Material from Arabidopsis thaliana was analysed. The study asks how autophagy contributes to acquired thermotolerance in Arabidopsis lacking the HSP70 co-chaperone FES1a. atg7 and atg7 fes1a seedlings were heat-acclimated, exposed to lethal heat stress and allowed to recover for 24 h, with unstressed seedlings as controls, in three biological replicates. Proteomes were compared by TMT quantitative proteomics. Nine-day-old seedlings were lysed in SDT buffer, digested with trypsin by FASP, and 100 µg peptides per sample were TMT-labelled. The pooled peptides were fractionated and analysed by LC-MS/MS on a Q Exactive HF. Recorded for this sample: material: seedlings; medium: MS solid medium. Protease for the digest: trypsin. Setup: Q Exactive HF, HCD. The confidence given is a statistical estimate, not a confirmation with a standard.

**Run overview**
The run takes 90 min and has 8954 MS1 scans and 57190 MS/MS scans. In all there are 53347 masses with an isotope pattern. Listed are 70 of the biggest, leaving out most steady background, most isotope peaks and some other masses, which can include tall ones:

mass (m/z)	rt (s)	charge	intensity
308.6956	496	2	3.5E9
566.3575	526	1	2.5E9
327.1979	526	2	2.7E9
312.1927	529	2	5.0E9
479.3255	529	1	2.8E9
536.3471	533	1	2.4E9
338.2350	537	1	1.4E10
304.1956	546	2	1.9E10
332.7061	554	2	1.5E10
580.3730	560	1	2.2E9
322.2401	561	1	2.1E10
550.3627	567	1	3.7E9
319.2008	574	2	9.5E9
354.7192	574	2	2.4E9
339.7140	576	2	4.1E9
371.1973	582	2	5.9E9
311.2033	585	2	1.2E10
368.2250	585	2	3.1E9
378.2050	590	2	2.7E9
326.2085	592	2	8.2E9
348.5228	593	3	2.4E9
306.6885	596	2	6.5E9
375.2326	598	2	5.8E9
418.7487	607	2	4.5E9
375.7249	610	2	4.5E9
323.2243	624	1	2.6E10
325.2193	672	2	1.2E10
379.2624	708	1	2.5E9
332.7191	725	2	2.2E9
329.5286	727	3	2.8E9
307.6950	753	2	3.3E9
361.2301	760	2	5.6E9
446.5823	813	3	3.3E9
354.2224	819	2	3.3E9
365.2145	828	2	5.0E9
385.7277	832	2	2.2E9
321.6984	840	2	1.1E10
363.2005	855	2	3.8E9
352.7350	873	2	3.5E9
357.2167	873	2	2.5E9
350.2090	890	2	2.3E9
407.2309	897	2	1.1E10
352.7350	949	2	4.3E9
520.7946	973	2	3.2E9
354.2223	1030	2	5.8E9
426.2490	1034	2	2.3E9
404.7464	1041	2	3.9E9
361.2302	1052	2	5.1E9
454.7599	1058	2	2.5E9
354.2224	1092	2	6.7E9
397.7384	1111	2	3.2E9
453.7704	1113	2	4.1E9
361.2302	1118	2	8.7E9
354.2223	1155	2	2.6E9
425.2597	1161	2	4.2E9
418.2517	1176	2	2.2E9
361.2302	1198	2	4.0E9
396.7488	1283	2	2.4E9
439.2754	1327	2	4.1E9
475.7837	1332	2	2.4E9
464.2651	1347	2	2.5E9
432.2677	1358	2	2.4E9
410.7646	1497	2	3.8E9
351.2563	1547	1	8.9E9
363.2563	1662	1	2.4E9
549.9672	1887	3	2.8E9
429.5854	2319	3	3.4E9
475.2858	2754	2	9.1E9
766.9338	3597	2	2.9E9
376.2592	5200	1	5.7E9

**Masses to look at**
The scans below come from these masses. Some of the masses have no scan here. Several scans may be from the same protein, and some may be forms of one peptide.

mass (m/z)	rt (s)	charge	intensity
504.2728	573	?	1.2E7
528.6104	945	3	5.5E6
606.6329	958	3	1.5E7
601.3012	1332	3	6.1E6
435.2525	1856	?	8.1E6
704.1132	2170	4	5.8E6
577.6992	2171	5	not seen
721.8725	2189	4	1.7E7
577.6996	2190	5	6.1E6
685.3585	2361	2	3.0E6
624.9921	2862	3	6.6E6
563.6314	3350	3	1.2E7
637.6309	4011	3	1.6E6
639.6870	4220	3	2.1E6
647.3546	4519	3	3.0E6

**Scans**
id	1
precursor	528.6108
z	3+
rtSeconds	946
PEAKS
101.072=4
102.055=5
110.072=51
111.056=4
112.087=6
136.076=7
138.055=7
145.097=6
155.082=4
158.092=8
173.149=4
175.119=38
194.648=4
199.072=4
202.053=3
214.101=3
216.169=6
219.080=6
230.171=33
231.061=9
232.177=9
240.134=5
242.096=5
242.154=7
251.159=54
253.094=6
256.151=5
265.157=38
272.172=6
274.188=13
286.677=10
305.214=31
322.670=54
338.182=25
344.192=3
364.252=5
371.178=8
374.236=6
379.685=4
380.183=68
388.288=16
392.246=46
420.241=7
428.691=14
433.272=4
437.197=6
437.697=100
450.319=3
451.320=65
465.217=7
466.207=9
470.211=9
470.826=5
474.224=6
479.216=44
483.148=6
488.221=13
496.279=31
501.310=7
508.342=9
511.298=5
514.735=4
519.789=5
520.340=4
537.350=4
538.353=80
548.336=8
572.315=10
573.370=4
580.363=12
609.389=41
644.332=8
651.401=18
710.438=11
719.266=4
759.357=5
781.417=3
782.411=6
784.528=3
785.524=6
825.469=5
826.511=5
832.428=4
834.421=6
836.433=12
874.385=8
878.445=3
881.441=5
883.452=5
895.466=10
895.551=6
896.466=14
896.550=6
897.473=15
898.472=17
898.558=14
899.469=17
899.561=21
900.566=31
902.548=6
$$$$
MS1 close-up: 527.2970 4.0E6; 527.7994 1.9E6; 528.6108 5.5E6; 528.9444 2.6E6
Best match: (tmtpro)-SHDDDTASK(tmtpro), 99%
Labelled peaks:
110.072 Imm-H
231.061 internal-DD
253.094 internal-HD
256.151 b(2)-H2O++
265.157 b(2)++
305.214 cleaved tag
322.670 b(3)++
364.252 a(1)
371.178 b(4)-H2O++
380.183 b(4)++
392.246 b(1)
428.691 b(5)-H2O++
437.697 b(5)++
451.320 y(1)
479.216 b(6)-H2O++
483.148 internal-HDDD
488.221 b(6)++
501.310 a(2)
511.298 b(2)-H2O
514.735 b(7)-H2O++
520.340 y(2)-H2O
538.353 y(2)
609.389 y(3)
644.332 b(3)
710.438 y(4)
759.357 b(4)
825.469 y(5)
874.385 b(5)

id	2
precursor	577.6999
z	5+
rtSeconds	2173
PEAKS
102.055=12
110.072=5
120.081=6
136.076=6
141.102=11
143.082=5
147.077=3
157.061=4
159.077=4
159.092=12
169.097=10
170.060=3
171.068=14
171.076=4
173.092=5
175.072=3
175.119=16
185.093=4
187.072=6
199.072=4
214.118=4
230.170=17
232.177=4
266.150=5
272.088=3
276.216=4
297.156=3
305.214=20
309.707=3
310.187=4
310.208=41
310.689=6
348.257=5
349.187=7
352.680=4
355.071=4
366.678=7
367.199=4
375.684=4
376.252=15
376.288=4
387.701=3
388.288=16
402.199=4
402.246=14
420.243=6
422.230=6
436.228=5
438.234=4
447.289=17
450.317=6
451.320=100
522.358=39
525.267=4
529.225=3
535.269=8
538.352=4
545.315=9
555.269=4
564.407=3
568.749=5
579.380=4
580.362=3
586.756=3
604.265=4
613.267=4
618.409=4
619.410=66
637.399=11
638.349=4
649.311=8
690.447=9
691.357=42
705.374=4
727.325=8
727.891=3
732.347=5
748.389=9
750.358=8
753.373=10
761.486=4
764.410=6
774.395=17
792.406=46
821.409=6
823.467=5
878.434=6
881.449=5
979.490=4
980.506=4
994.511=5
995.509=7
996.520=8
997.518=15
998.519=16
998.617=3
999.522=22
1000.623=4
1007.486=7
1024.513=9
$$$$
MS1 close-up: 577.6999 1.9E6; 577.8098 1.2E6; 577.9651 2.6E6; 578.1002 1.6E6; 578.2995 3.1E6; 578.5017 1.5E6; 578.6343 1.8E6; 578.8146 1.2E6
Best match: (tmtpro)-AAEDTPPATASSDSSSTTAAAAPAK(tmtpro), 90%
Labelled peaks:
102.055 Imm-E
141.102 internal-PA-CO
143.082 internal-AA
147.077 internal-SS-CO
157.061 internal-SS-H2O
159.077 internal-AS
169.097 internal-PA
173.092 internal-AT
175.072 internal-SS
214.118 internal-AAA
266.150 internal-PPA
305.214 cleaved tag
310.208 y(3)++
348.257 a(1)
367.199 internal-TPPA
376.252 b(1)
438.234 internal-PPATA
447.289 b(2)
451.320 y(1)
522.358 y(2)
525.267 internal-PPATAS
619.410 y(3)
690.447 y(4)
691.357 b(4)
761.486 y(5)
764.410 a(5)
774.395 b(5)-H2O
792.406 b(5)
998.519 y(19)++

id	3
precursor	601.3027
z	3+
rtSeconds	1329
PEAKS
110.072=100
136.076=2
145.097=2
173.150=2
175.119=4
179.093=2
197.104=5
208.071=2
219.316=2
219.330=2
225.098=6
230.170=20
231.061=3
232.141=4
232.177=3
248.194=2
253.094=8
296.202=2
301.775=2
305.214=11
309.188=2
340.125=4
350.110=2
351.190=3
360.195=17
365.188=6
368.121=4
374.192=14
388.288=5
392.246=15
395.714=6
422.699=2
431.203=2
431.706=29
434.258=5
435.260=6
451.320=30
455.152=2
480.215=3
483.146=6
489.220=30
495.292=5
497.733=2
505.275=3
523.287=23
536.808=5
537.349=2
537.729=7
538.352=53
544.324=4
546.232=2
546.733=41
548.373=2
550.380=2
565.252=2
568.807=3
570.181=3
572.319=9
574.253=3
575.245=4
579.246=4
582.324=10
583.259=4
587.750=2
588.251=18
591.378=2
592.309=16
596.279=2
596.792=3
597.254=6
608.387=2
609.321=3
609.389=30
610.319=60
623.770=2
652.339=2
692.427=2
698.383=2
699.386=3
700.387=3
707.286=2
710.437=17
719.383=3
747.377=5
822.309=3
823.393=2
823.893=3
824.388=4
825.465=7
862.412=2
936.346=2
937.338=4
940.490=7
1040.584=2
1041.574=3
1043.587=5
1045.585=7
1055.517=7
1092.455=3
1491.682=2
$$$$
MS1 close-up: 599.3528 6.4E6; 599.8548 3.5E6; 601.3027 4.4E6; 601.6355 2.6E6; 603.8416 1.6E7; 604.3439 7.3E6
Relative to scan 1, the neutral mass is about 218.08 Da heavier. Recurring here: that scan's b(1), y(1), y(2), y(3), y(4) and y(5). Moved by the same mass, divided by the ion's charge: that scan's b(2)++ to 374.192 (b(4)++ here), b(3) to 862.412 (b(5) here), b(3)++ to 431.706 (b(5)++ here), b(4)++ to 489.220 (b(6)++ here), b(5) to 1092.455 (b(7) here).
Best match: (tmtpro)-SMSHDDDTASK(tmtpro), 99%
Labelled peaks:
110.072 Imm-H
197.104 internal-SH-CO
225.098 internal-SH
231.061 internal-DD
253.094 internal-HD
305.214 cleaved tag
340.125 internal-SHD
365.188 b(4)-H2O++
368.121 internal-HDD
374.192 b(4)++
392.246 b(1)
422.699 b(5)-H2O++
431.706 b(5)++
451.320 y(1)
455.152 internal-SHDD
480.215 b(6)-H2O++
483.146 internal-HDDD
489.220 b(6)++
495.292 a(2)
505.275 b(2)-H2O
523.287 b(2)
537.729 b(7)-H2O++
538.352 y(2)
546.733 b(7)++
582.324 a(3)
588.251 b(8)-H2O++
591.378 y(3)-H2O
592.309 b(3)-H2O
596.792 y(8)++
597.254 b(8)++
609.389 y(3)
610.319 b(3)
623.770 b(9)-H2O++
692.427 y(4)-H2O
710.437 y(4)
719.383 a(4)
747.377 b(4)
825.465 y(5)
862.412 b(5)
940.490 y(6)
1055.517 y(7)
1092.455 b(7)

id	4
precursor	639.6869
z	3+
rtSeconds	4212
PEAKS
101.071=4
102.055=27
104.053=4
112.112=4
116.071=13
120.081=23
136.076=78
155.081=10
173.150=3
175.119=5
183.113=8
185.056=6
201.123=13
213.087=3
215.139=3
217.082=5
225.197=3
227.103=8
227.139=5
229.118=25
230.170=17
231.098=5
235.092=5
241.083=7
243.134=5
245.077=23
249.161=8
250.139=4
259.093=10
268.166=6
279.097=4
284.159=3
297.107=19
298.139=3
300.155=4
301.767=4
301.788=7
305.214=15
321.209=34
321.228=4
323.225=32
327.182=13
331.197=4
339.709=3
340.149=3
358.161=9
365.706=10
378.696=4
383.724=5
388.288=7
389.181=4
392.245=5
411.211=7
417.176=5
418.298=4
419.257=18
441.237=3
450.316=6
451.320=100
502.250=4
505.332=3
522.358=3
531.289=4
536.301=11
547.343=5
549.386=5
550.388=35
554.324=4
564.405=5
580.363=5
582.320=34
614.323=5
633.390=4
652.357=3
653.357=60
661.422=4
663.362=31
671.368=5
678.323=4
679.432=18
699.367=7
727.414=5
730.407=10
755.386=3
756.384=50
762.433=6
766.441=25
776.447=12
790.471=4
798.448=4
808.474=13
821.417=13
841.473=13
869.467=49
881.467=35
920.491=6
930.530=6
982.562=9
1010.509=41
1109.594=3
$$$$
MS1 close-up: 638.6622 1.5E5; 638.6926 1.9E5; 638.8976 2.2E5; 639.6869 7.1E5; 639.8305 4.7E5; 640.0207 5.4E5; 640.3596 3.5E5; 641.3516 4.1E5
Best match: (tmtpro)-NYALDEVEEVK(tmtpro), 99%
Labelled peaks:
102.055 Imm-E
136.076 Imm-Y
300.155 internal-ALD
305.214 cleaved tag
340.149 internal-LDE-H2O
358.161 internal-LDE
419.257 b(1)
451.320 y(1)
550.388 y(2)
554.324 a(2)
582.320 b(2)
653.357 b(3)
661.422 y(3)-H2O
679.432 y(3)
766.441 b(4)
808.474 y(4)
881.467 b(5)
1010.509 b(6)

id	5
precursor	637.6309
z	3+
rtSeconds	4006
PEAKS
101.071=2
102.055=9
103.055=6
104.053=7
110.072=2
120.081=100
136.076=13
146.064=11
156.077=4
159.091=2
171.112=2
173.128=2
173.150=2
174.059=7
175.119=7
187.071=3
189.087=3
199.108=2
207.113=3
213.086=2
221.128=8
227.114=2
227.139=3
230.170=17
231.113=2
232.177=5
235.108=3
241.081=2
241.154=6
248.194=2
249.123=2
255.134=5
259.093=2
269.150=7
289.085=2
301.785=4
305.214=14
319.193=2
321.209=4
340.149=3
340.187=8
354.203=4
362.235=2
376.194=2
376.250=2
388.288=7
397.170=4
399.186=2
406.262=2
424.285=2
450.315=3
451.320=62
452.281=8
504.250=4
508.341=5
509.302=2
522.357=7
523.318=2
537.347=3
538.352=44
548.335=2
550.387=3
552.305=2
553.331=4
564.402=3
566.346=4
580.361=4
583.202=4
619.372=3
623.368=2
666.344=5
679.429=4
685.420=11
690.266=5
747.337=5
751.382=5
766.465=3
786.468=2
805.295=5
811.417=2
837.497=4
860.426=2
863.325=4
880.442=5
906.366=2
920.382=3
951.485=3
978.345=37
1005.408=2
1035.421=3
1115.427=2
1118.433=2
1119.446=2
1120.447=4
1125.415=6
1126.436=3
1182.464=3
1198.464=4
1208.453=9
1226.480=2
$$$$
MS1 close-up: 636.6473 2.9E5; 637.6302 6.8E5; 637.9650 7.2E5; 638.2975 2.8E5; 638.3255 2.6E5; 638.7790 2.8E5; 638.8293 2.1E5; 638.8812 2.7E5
Best match: (ac)-MDTSRDDDFTFSK(tmtpro), 99%
Labelled peaks:
104.053 Imm-M
120.081 Imm-F
146.064 a(1)
174.059 b(1)
189.087 internal-TS
207.113 internal-FS-CO
221.128 internal-FT-CO
231.113 internal-FT-H2O
235.108 internal-FS
249.123 internal-FT
289.085 b(2)
305.214 cleaved tag
451.320 y(1)
538.352 y(2)
685.420 y(3)
786.468 y(4)
863.325 b(7)
978.345 b(8)
1125.415 b(9)
1208.453 b(10)-H2O

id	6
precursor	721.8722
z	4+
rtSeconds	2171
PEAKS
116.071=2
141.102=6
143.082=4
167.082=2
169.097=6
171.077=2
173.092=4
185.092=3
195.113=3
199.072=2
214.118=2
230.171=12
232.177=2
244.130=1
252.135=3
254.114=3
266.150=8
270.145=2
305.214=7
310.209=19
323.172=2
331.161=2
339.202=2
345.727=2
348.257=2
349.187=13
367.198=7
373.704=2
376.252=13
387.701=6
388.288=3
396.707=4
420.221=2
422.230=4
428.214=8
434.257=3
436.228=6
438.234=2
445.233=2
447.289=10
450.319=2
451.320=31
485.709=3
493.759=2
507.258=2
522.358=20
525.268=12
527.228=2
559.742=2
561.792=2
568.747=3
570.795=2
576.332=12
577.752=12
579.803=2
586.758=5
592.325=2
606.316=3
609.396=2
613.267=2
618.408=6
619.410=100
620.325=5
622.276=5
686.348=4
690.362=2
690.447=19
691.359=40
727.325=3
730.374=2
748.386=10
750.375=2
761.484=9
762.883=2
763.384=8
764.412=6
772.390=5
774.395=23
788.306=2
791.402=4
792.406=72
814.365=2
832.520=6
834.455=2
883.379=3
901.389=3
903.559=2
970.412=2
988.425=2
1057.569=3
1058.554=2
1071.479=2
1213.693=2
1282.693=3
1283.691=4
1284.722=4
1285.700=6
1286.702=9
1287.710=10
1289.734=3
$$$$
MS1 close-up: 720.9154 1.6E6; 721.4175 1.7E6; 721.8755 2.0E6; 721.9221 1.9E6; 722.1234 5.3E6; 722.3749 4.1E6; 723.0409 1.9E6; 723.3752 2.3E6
Same neutral mass as scan 2, at another charge and at about the same time. Shared peaks include scan 2's b(4), b(5), y(1), y(2), y(3), y(3)++, y(4) and y(5).
Best match: (tmtpro)-AAEDTPPATASSDSSSTTAAAAPAK(tmtpro), 99%
Labelled peaks:
141.102 internal-PA-CO
143.082 internal-AA
169.097 internal-PA
173.092 internal-AT
195.113 internal-PP
214.118 internal-AAA
244.130 internal-ATA
252.135 internal-PAT-H2O
266.150 internal-PPA
270.145 internal-PAT
305.214 cleaved tag
310.209 y(3)++
331.161 internal-ATAS
345.727 y(4)++
348.257 a(1)
367.198 internal-TPPA
376.252 b(1)
428.214 internal-PATAS
438.234 internal-PPATA
447.289 b(2)
451.320 y(1)
522.358 y(2)
525.268 internal-PPATAS
576.332 b(3)
619.410 y(3)
690.447 y(4)
691.359 b(4)
761.484 y(5)
764.412 a(5)
774.395 b(5)-H2O
792.406 b(5)
832.520 y(6)
903.559 y(7)

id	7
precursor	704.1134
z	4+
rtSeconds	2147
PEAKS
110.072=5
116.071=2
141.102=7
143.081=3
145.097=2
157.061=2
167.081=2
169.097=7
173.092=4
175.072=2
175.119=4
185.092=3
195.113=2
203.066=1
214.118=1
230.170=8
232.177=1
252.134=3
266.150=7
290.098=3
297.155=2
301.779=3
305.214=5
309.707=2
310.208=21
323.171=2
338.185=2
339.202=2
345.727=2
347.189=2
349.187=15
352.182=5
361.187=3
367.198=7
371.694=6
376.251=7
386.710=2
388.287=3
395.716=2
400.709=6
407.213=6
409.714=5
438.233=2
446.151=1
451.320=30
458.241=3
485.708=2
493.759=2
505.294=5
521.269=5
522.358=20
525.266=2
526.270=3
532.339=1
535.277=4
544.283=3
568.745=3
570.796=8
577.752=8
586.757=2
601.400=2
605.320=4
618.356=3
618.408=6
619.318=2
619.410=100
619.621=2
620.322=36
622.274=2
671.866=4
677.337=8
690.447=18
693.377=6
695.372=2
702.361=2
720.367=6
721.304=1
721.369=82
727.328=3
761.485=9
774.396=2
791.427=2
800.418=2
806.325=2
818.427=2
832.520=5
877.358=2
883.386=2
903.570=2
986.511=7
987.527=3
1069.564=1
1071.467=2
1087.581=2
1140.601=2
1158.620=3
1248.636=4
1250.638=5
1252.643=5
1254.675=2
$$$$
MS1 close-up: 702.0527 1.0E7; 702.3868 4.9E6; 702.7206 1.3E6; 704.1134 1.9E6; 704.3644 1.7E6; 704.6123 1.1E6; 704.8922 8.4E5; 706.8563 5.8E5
Relative to scan 6, this peptide measures about 71.04 Da lighter. The peaks in common include scan 6's y(1), y(2), y(3), y(3)++, y(4), y(4)++, y(5) and y(6). Moved by the same mass: that scan's b(3) to 505.294 (b(2) here), b(4) to 620.322 (b(3) here), b(5) to 721.369 (b(4) here).
Best match: (tmtpro)-AEDTPPATASSDSSSTTAAAAPAK(tmtpro), 99%
Labelled peaks:
141.102 internal-PA-CO
143.081 internal-AA
145.097 internal-AT-CO
157.061 internal-SS-H2O
169.097 internal-PA
173.092 internal-AT
175.072 internal-SS
195.113 internal-PP
203.066 internal-SD
214.118 internal-AAA
266.150 internal-PPA
290.098 internal-SSD
305.214 cleaved tag
310.208 y(3)++
345.727 y(4)++
367.198 internal-TPPA
376.251 b(1)
438.233 internal-PPATA
451.320 y(1)
505.294 b(2)
522.358 y(2)
525.266 internal-PPATAS
601.400 y(3)-H2O
619.410 y(3)
620.322 b(3)
690.447 y(4)
693.377 a(4)
721.369 b(4)
761.485 y(5)
800.418 b(5)-H2O
818.427 b(5)
832.520 y(6)
986.511 b(7)

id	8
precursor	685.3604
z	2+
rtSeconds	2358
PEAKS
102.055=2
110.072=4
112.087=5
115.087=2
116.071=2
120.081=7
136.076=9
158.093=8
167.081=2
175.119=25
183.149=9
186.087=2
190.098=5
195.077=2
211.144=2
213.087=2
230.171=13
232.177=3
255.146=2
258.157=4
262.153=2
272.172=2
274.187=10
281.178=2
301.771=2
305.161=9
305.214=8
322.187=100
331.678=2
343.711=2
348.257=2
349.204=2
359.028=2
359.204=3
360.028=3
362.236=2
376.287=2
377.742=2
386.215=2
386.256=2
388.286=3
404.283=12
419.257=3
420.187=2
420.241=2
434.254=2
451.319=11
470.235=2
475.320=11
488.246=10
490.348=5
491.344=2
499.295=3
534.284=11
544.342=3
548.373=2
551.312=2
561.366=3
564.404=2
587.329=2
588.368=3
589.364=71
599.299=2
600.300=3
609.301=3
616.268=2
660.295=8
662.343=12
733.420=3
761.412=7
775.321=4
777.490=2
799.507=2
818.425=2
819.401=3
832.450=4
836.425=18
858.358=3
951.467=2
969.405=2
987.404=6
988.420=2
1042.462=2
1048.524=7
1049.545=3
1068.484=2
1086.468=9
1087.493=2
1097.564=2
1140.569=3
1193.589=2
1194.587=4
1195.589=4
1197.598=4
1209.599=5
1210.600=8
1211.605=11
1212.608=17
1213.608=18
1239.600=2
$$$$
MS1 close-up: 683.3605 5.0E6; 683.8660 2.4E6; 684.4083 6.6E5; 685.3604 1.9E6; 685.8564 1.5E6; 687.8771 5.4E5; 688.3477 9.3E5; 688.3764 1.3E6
Best match: (tmtpro)-NDQVATDFR, 90%
Labelled peaks:
112.087 Imm-R-NH3
120.081 Imm-F
158.093 y(1)-NH3
175.119 y(1)
305.161 y(2)-NH3
305.214 cleaved tag
322.187 y(2)
419.257 b(1)
420.187 y(3)-NH3
534.284 b(2)
609.301 y(5)
662.343 b(3)
733.420 a(4)
761.412 b(4)
819.401 y(7)-NH3
832.450 b(5)
836.425 y(7)
1048.524 b(7)
1195.589 b(8)

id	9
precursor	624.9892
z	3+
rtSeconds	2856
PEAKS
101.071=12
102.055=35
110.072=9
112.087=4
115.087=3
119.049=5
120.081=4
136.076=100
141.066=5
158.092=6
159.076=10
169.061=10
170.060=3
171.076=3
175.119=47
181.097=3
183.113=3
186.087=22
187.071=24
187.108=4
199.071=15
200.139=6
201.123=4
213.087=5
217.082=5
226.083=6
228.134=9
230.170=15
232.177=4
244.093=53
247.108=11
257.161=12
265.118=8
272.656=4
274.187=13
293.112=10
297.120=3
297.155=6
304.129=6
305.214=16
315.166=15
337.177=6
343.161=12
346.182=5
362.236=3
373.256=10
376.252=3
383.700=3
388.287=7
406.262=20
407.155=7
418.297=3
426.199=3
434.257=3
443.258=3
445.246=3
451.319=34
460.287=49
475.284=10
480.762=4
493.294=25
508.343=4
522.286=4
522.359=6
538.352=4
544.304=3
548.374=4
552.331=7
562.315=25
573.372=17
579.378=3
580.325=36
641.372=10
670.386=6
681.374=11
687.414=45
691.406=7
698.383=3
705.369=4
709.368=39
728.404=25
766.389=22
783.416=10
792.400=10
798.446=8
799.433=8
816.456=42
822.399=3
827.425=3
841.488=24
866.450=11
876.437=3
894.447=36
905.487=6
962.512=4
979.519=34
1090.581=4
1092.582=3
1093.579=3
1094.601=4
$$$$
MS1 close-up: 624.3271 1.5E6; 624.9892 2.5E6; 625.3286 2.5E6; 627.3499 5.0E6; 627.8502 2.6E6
Best match: (tmtpro)-TSSEGQYENISVVR, 90%
Labelled peaks:
101.071 Imm-Q
102.055 Imm-E
112.087 Imm-R-NH3
136.076 Imm-Y
158.092 y(1)-NH3
159.076 internal-EG-CO
169.061 internal-EG-H2O
175.119 y(1)
183.113 internal-IS-H2O
186.087 internal-GQ
187.071 internal-EG
187.108 internal-SV
199.071 internal-SE-H2O
200.139 internal-NI-CO
201.123 internal-IS
217.082 internal-SE
226.083 internal-EN-H2O
228.134 internal-NI
244.093 internal-EN
257.161 y(2)-NH3
265.118 internal-YE-CO
274.187 y(2)
293.112 internal-YE
297.155 internal-NIS-H2O
305.214 cleaved tag
315.166 internal-NIS
373.256 y(3)
406.262 b(1)
407.155 internal-YEN
443.258 y(4)-NH3
460.287 y(4)
475.284 b(2)-H2O
493.294 b(2)
552.331 a(3)
562.315 b(3)-H2O
573.372 y(5)
580.325 b(3)
670.386 y(6)-NH3
681.374 a(4)
687.414 y(6)
709.368 b(4)
766.389 b(5)
798.446 y(7)-H2O
799.433 y(7)-NH3
816.456 y(7)
866.450 a(6)
876.437 b(6)-H2O
894.447 b(6)
979.519 y(8)

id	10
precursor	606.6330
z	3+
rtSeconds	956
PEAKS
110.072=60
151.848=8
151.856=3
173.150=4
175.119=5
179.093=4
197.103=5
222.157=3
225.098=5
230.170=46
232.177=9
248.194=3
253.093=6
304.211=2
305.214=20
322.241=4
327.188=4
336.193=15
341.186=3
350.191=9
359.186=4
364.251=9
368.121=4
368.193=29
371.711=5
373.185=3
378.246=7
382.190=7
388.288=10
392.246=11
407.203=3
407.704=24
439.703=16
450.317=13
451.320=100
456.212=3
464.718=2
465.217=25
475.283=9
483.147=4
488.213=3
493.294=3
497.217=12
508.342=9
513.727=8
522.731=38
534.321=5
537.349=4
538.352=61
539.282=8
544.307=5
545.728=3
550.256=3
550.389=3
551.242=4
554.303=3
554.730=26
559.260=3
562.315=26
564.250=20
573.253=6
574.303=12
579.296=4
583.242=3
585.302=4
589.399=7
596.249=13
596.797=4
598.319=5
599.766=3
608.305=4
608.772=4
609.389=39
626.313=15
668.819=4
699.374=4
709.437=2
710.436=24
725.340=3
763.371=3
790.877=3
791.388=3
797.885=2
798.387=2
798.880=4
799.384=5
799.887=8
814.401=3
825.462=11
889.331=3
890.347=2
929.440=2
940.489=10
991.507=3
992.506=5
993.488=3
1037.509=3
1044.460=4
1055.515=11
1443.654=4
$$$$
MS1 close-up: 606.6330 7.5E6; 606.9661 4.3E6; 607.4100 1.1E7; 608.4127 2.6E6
Relative to scan 3, this peptide measures about 15.99 Da heavier. The peaks in common include that scan's y(1), y(2), y(3), y(4), y(5), y(6), y(7) and y(8)++. Shifted by that mass, divided by the ion's charge: scan 3's b(2) to 539.282, b(3) to 626.313, b(4) to 763.371, b(4)++ to 382.190, b(5)++ to 439.703.
Best match: (tmtpro)-SM(ox)SHDDDTASK(tmtpro), 99%
Labelled peaks:
110.072 Imm-H
197.103 internal-SH-CO
225.098 internal-SH
253.093 internal-HD
305.214 cleaved tag
364.251 a(1)
368.121 internal-HDD
373.185 b(4)-H2O++
382.190 b(4)++
392.246 b(1)
439.703 b(5)++
451.320 y(1)
475.283 b(2)-CH4SO
483.147 internal-HDDD
488.213 b(6)-H2O++
497.217 b(6)++
538.352 y(2)
539.282 b(2)
545.728 b(7)-H2O++
554.730 b(7)++
562.315 b(3)-CH4SO
585.302 prec-CH4SO+++
596.249 b(8)-H2O++
596.797 y(8)++
598.319 a(3)
608.305 b(3)-H2O
609.389 y(3)
626.313 b(3)
699.374 b(4)-CH4SO
710.436 y(4)
763.371 b(4)
814.401 b(5)-CH4SO
825.462 y(5)
940.489 y(6)
1037.509 y(7)-H2O
1044.460 b(7)-CH4SO
1055.515 y(7)

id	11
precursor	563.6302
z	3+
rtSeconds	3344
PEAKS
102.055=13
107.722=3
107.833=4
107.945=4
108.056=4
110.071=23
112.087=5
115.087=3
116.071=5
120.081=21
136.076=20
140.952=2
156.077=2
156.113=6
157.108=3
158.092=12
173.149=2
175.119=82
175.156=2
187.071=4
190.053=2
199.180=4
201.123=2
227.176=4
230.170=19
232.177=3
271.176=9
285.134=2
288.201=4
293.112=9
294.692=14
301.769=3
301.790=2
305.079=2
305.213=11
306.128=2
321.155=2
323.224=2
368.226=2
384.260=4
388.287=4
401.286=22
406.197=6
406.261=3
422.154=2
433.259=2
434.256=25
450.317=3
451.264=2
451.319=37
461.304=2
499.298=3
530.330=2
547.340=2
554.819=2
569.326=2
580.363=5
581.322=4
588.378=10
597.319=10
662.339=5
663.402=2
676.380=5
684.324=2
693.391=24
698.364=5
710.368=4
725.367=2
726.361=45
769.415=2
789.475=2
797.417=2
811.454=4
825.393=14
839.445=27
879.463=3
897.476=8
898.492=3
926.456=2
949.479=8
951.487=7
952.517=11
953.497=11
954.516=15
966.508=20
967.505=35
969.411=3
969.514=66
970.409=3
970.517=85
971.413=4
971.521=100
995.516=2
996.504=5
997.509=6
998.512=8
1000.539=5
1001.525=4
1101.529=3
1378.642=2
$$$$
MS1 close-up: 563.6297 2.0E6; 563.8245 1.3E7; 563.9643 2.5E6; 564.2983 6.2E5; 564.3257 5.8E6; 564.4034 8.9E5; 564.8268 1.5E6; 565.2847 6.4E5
Best match: (tmtpro)-EFEDEFHK(tmtpro), 99%
Labelled peaks:
102.055 Imm-E
110.071 Imm-H
120.081 Imm-F
294.692 y(2)++
305.213 cleaved tag
368.226 y(3)++
406.261 a(1)
434.256 b(1)
451.319 y(1)
581.322 b(2)
588.378 y(2)
710.368 b(3)
825.393 b(4)

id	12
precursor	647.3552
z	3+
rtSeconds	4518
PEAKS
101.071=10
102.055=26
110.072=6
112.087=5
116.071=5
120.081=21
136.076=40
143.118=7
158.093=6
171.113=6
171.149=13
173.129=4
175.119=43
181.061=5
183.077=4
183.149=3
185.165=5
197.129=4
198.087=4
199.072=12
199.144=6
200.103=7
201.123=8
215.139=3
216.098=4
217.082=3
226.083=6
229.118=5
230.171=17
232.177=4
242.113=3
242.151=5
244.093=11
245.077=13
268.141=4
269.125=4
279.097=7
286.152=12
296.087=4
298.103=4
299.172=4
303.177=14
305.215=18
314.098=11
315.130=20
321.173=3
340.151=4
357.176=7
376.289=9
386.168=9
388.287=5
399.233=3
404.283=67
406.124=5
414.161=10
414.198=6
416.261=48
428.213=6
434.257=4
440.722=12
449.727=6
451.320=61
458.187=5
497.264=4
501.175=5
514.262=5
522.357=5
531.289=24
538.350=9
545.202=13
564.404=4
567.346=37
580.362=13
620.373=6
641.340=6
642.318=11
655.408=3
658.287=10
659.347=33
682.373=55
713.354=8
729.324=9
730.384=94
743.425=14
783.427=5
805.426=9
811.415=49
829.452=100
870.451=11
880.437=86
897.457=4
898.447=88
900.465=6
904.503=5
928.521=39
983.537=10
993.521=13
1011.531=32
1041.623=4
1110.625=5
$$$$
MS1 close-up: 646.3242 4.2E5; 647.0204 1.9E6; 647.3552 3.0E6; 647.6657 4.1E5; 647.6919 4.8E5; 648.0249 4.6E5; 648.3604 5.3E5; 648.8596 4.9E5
Best match: (tmtpro)-VYDESLVVAQDLQR picked at isotope +1, 99%
Labelled peaks:
101.071 Imm-Q
102.055 Imm-E
112.087 Imm-R-NH3
136.076 Imm-Y
143.118 internal-VA-CO
158.093 y(1)-NH3
171.113 internal-VA
171.149 internal-VV-CO
173.129 internal-SL-CO
175.119 y(1)
199.072 internal-ES-H2O
199.144 internal-VV
200.103 internal-AQ
201.123 internal-SL
216.098 internal-QD-CO
217.082 internal-ES
229.118 internal-DL
242.151 internal-LQ
244.093 internal-QD
245.077 internal-DE
279.097 internal-YD
286.152 y(2)-NH3
299.172 internal-VAQ
303.177 y(2)
305.215 cleaved tag
315.130 internal-AQD
321.173 y(5)-H2O++
357.176 internal-QDL
376.289 a(1)
399.233 y(3)-NH3
404.283 b(1)
414.198 internal-VAQD
416.261 y(3)
428.213 internal-AQDL
514.262 y(4)-NH3
531.289 y(4)
567.346 b(2)
641.340 prec-NH3+++
642.318 y(5)-NH3
659.347 y(5)
682.373 b(3)
713.354 y(6)-NH3
730.384 y(6)
811.415 b(4)
829.452 y(7)
870.451 a(5)
880.437 b(5)-H2O
898.447 b(5)
928.521 y(8)
983.537 a(6)
993.521 b(6)-H2O
1011.531 b(6)
1110.625 y(10)-H2O

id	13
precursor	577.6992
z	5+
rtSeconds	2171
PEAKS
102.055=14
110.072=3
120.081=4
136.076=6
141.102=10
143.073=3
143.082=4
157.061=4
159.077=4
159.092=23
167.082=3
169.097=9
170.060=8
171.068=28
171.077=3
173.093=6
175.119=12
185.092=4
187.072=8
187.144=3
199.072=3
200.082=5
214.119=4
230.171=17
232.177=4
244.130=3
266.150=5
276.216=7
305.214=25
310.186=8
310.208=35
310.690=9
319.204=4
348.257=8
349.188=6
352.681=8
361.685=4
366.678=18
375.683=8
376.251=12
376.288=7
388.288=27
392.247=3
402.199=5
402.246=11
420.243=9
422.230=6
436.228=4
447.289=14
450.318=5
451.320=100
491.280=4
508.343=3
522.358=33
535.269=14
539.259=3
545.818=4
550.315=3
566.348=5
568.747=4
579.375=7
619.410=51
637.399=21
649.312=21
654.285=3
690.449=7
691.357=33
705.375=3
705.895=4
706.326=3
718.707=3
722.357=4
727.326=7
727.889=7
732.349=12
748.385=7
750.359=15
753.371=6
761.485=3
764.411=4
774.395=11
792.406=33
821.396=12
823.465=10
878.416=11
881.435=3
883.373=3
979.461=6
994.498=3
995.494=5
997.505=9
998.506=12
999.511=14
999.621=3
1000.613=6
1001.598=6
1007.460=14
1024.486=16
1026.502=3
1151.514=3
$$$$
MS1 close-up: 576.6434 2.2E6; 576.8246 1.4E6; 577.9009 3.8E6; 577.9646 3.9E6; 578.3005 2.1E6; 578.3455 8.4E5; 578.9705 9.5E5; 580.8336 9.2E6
The same neutral mass as scan 6, in a different charge state and at about the same time. The peaks in common include that scan's b(4), b(5), y(1), y(2), y(3), y(3)++, y(4) and y(5).
Best match: (tmtpro)-AAEDTPPATASSDSSSTTAAAAPAK(tmtpro), 90%
Labelled peaks:
102.055 Imm-E
214.119 internal-AAA
244.130 internal-ATA
266.150 internal-PPA
305.214 cleaved tag
310.208 y(3)++
348.257 a(1)
376.251 b(1)
447.289 b(2)
451.320 y(1)
522.358 y(2)
619.410 y(3)
690.449 y(4)
691.357 b(4)
761.485 y(5)
764.411 a(5)
774.395 b(5)-H2O
792.406 b(5)
998.506 y(19)++

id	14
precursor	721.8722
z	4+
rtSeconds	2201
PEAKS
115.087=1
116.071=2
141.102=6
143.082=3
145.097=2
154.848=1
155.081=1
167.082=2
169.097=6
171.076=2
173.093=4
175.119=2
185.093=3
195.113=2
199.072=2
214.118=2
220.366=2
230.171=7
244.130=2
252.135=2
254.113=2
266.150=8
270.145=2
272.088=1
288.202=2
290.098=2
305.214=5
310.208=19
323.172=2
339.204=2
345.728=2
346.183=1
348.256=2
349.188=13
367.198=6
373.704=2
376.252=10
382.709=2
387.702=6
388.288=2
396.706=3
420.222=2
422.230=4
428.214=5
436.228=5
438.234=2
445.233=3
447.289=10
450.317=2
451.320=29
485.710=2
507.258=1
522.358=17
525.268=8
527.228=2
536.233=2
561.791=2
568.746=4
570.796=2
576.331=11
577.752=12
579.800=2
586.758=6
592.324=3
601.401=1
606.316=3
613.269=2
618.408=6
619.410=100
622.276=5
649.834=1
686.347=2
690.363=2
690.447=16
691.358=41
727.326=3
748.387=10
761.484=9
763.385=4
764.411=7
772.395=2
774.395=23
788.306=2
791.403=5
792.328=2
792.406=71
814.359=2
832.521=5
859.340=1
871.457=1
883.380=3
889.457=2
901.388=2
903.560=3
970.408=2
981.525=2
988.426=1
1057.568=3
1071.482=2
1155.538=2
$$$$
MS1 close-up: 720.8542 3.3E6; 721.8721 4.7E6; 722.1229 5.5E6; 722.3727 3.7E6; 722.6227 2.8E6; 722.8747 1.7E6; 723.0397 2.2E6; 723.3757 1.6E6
The same precursor as scan 6. Recurring here: that scan's y(2), y(3), y(3)++, y(4), y(4)++, y(5), y(6) and y(7).
Best match: (tmtpro)-AAEDTPPATASSDSSSTTAAAAPAK(tmtpro), 99%
Labelled peaks:
115.087 internal-AA-CO
141.102 internal-PA-CO
143.082 internal-AA
145.097 internal-AT-CO
155.081 internal-AT-H2O
169.097 internal-PA
173.093 internal-AT
195.113 internal-PP
214.118 internal-AAA
244.130 internal-ATA
252.135 internal-PAT-H2O
266.150 internal-PPA
270.145 internal-PAT
272.088 internal-SSD-H2O
290.098 internal-SSD
305.214 cleaved tag
310.208 y(3)++
345.728 y(4)++
348.256 a(1)
367.198 internal-TPPA
376.252 b(1)
428.214 internal-PATAS
438.234 internal-PPATA
447.289 b(2)
451.320 y(1)
522.358 y(2)
525.268 internal-PPATAS
576.331 b(3)
601.401 y(3)-H2O
619.410 y(3)
690.447 y(4)
691.358 b(4)
761.484 y(5)
764.411 a(5)
774.395 b(5)-H2O
792.406 b(5)
832.521 y(6)
889.457 b(6)
903.560 y(7)

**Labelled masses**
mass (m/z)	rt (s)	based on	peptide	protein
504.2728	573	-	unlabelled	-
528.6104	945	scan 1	(tmtpro)-SHDDDTASK(tmtpro)	At5g10920
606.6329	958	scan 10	(tmtpro)-SM(ox)SHDDDTASK(tmtpro)	At5g10920
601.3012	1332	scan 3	(tmtpro)-SMSHDDDTASK(tmtpro)	At5g10920
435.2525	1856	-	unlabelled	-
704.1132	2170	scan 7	(tmtpro)-AEDTPPATASSDSSSTTAAAAPAK(tmtpro)	PSAE2
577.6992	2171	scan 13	(tmtpro)-AAEDTPPATASSDSSSTTAAAAPAK(tmtpro)	PSAE2
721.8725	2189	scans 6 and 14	(tmtpro)-AAEDTPPATASSDSSSTTAAAAPAK(tmtpro)	PSAE2
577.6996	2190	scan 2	(tmtpro)-AAEDTPPATASSDSSSTTAAAAPAK(tmtpro)	PSAE2
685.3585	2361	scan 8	(tmtpro)-NDQVATDFR	At5g10920
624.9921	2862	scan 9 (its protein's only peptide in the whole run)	(tmtpro)-TSSEGQYENISVVR	At5g24840 (rests on one peptide)
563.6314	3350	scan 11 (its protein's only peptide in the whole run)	(tmtpro)-EFEDEFHK(tmtpro)	CYP71 (rests on one peptide)
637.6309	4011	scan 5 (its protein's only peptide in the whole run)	(ac)-MDTSRDDDFTFSK(tmtpro)	RLF (rests on one peptide)
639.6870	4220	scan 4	(tmtpro)-NYALDEVEEVK(tmtpro)	PSAE2
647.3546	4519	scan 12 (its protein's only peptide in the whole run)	(tmtpro)-VYDESLVVAQDLQR picked at isotope +1	CYP71 (rests on one peptide)

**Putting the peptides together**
- Scans 1, 3, 8 and 10: 3 peptides of Argininosuccinate lyase, chloroplastic (At5g10920, Q9LEU8). These scans cover residues 46-56 and 166-174 of its 517 residues.
- Scans 2, 4, 6, 7, 13 and 14: 3 peptides of Photosystem I reaction center subunit IV B, chloroplastic (PSAE2, Q9S714). These scans cover residues 47-71 and 135-145 of its 145 residues.
- Scans 11 and 12: 2 peptides of Peptidyl-prolyl cis-trans isomerase CYP71 (CYP71, Q8W4D0). These scans cover residues 296-309 and 545-552 of its 631 residues.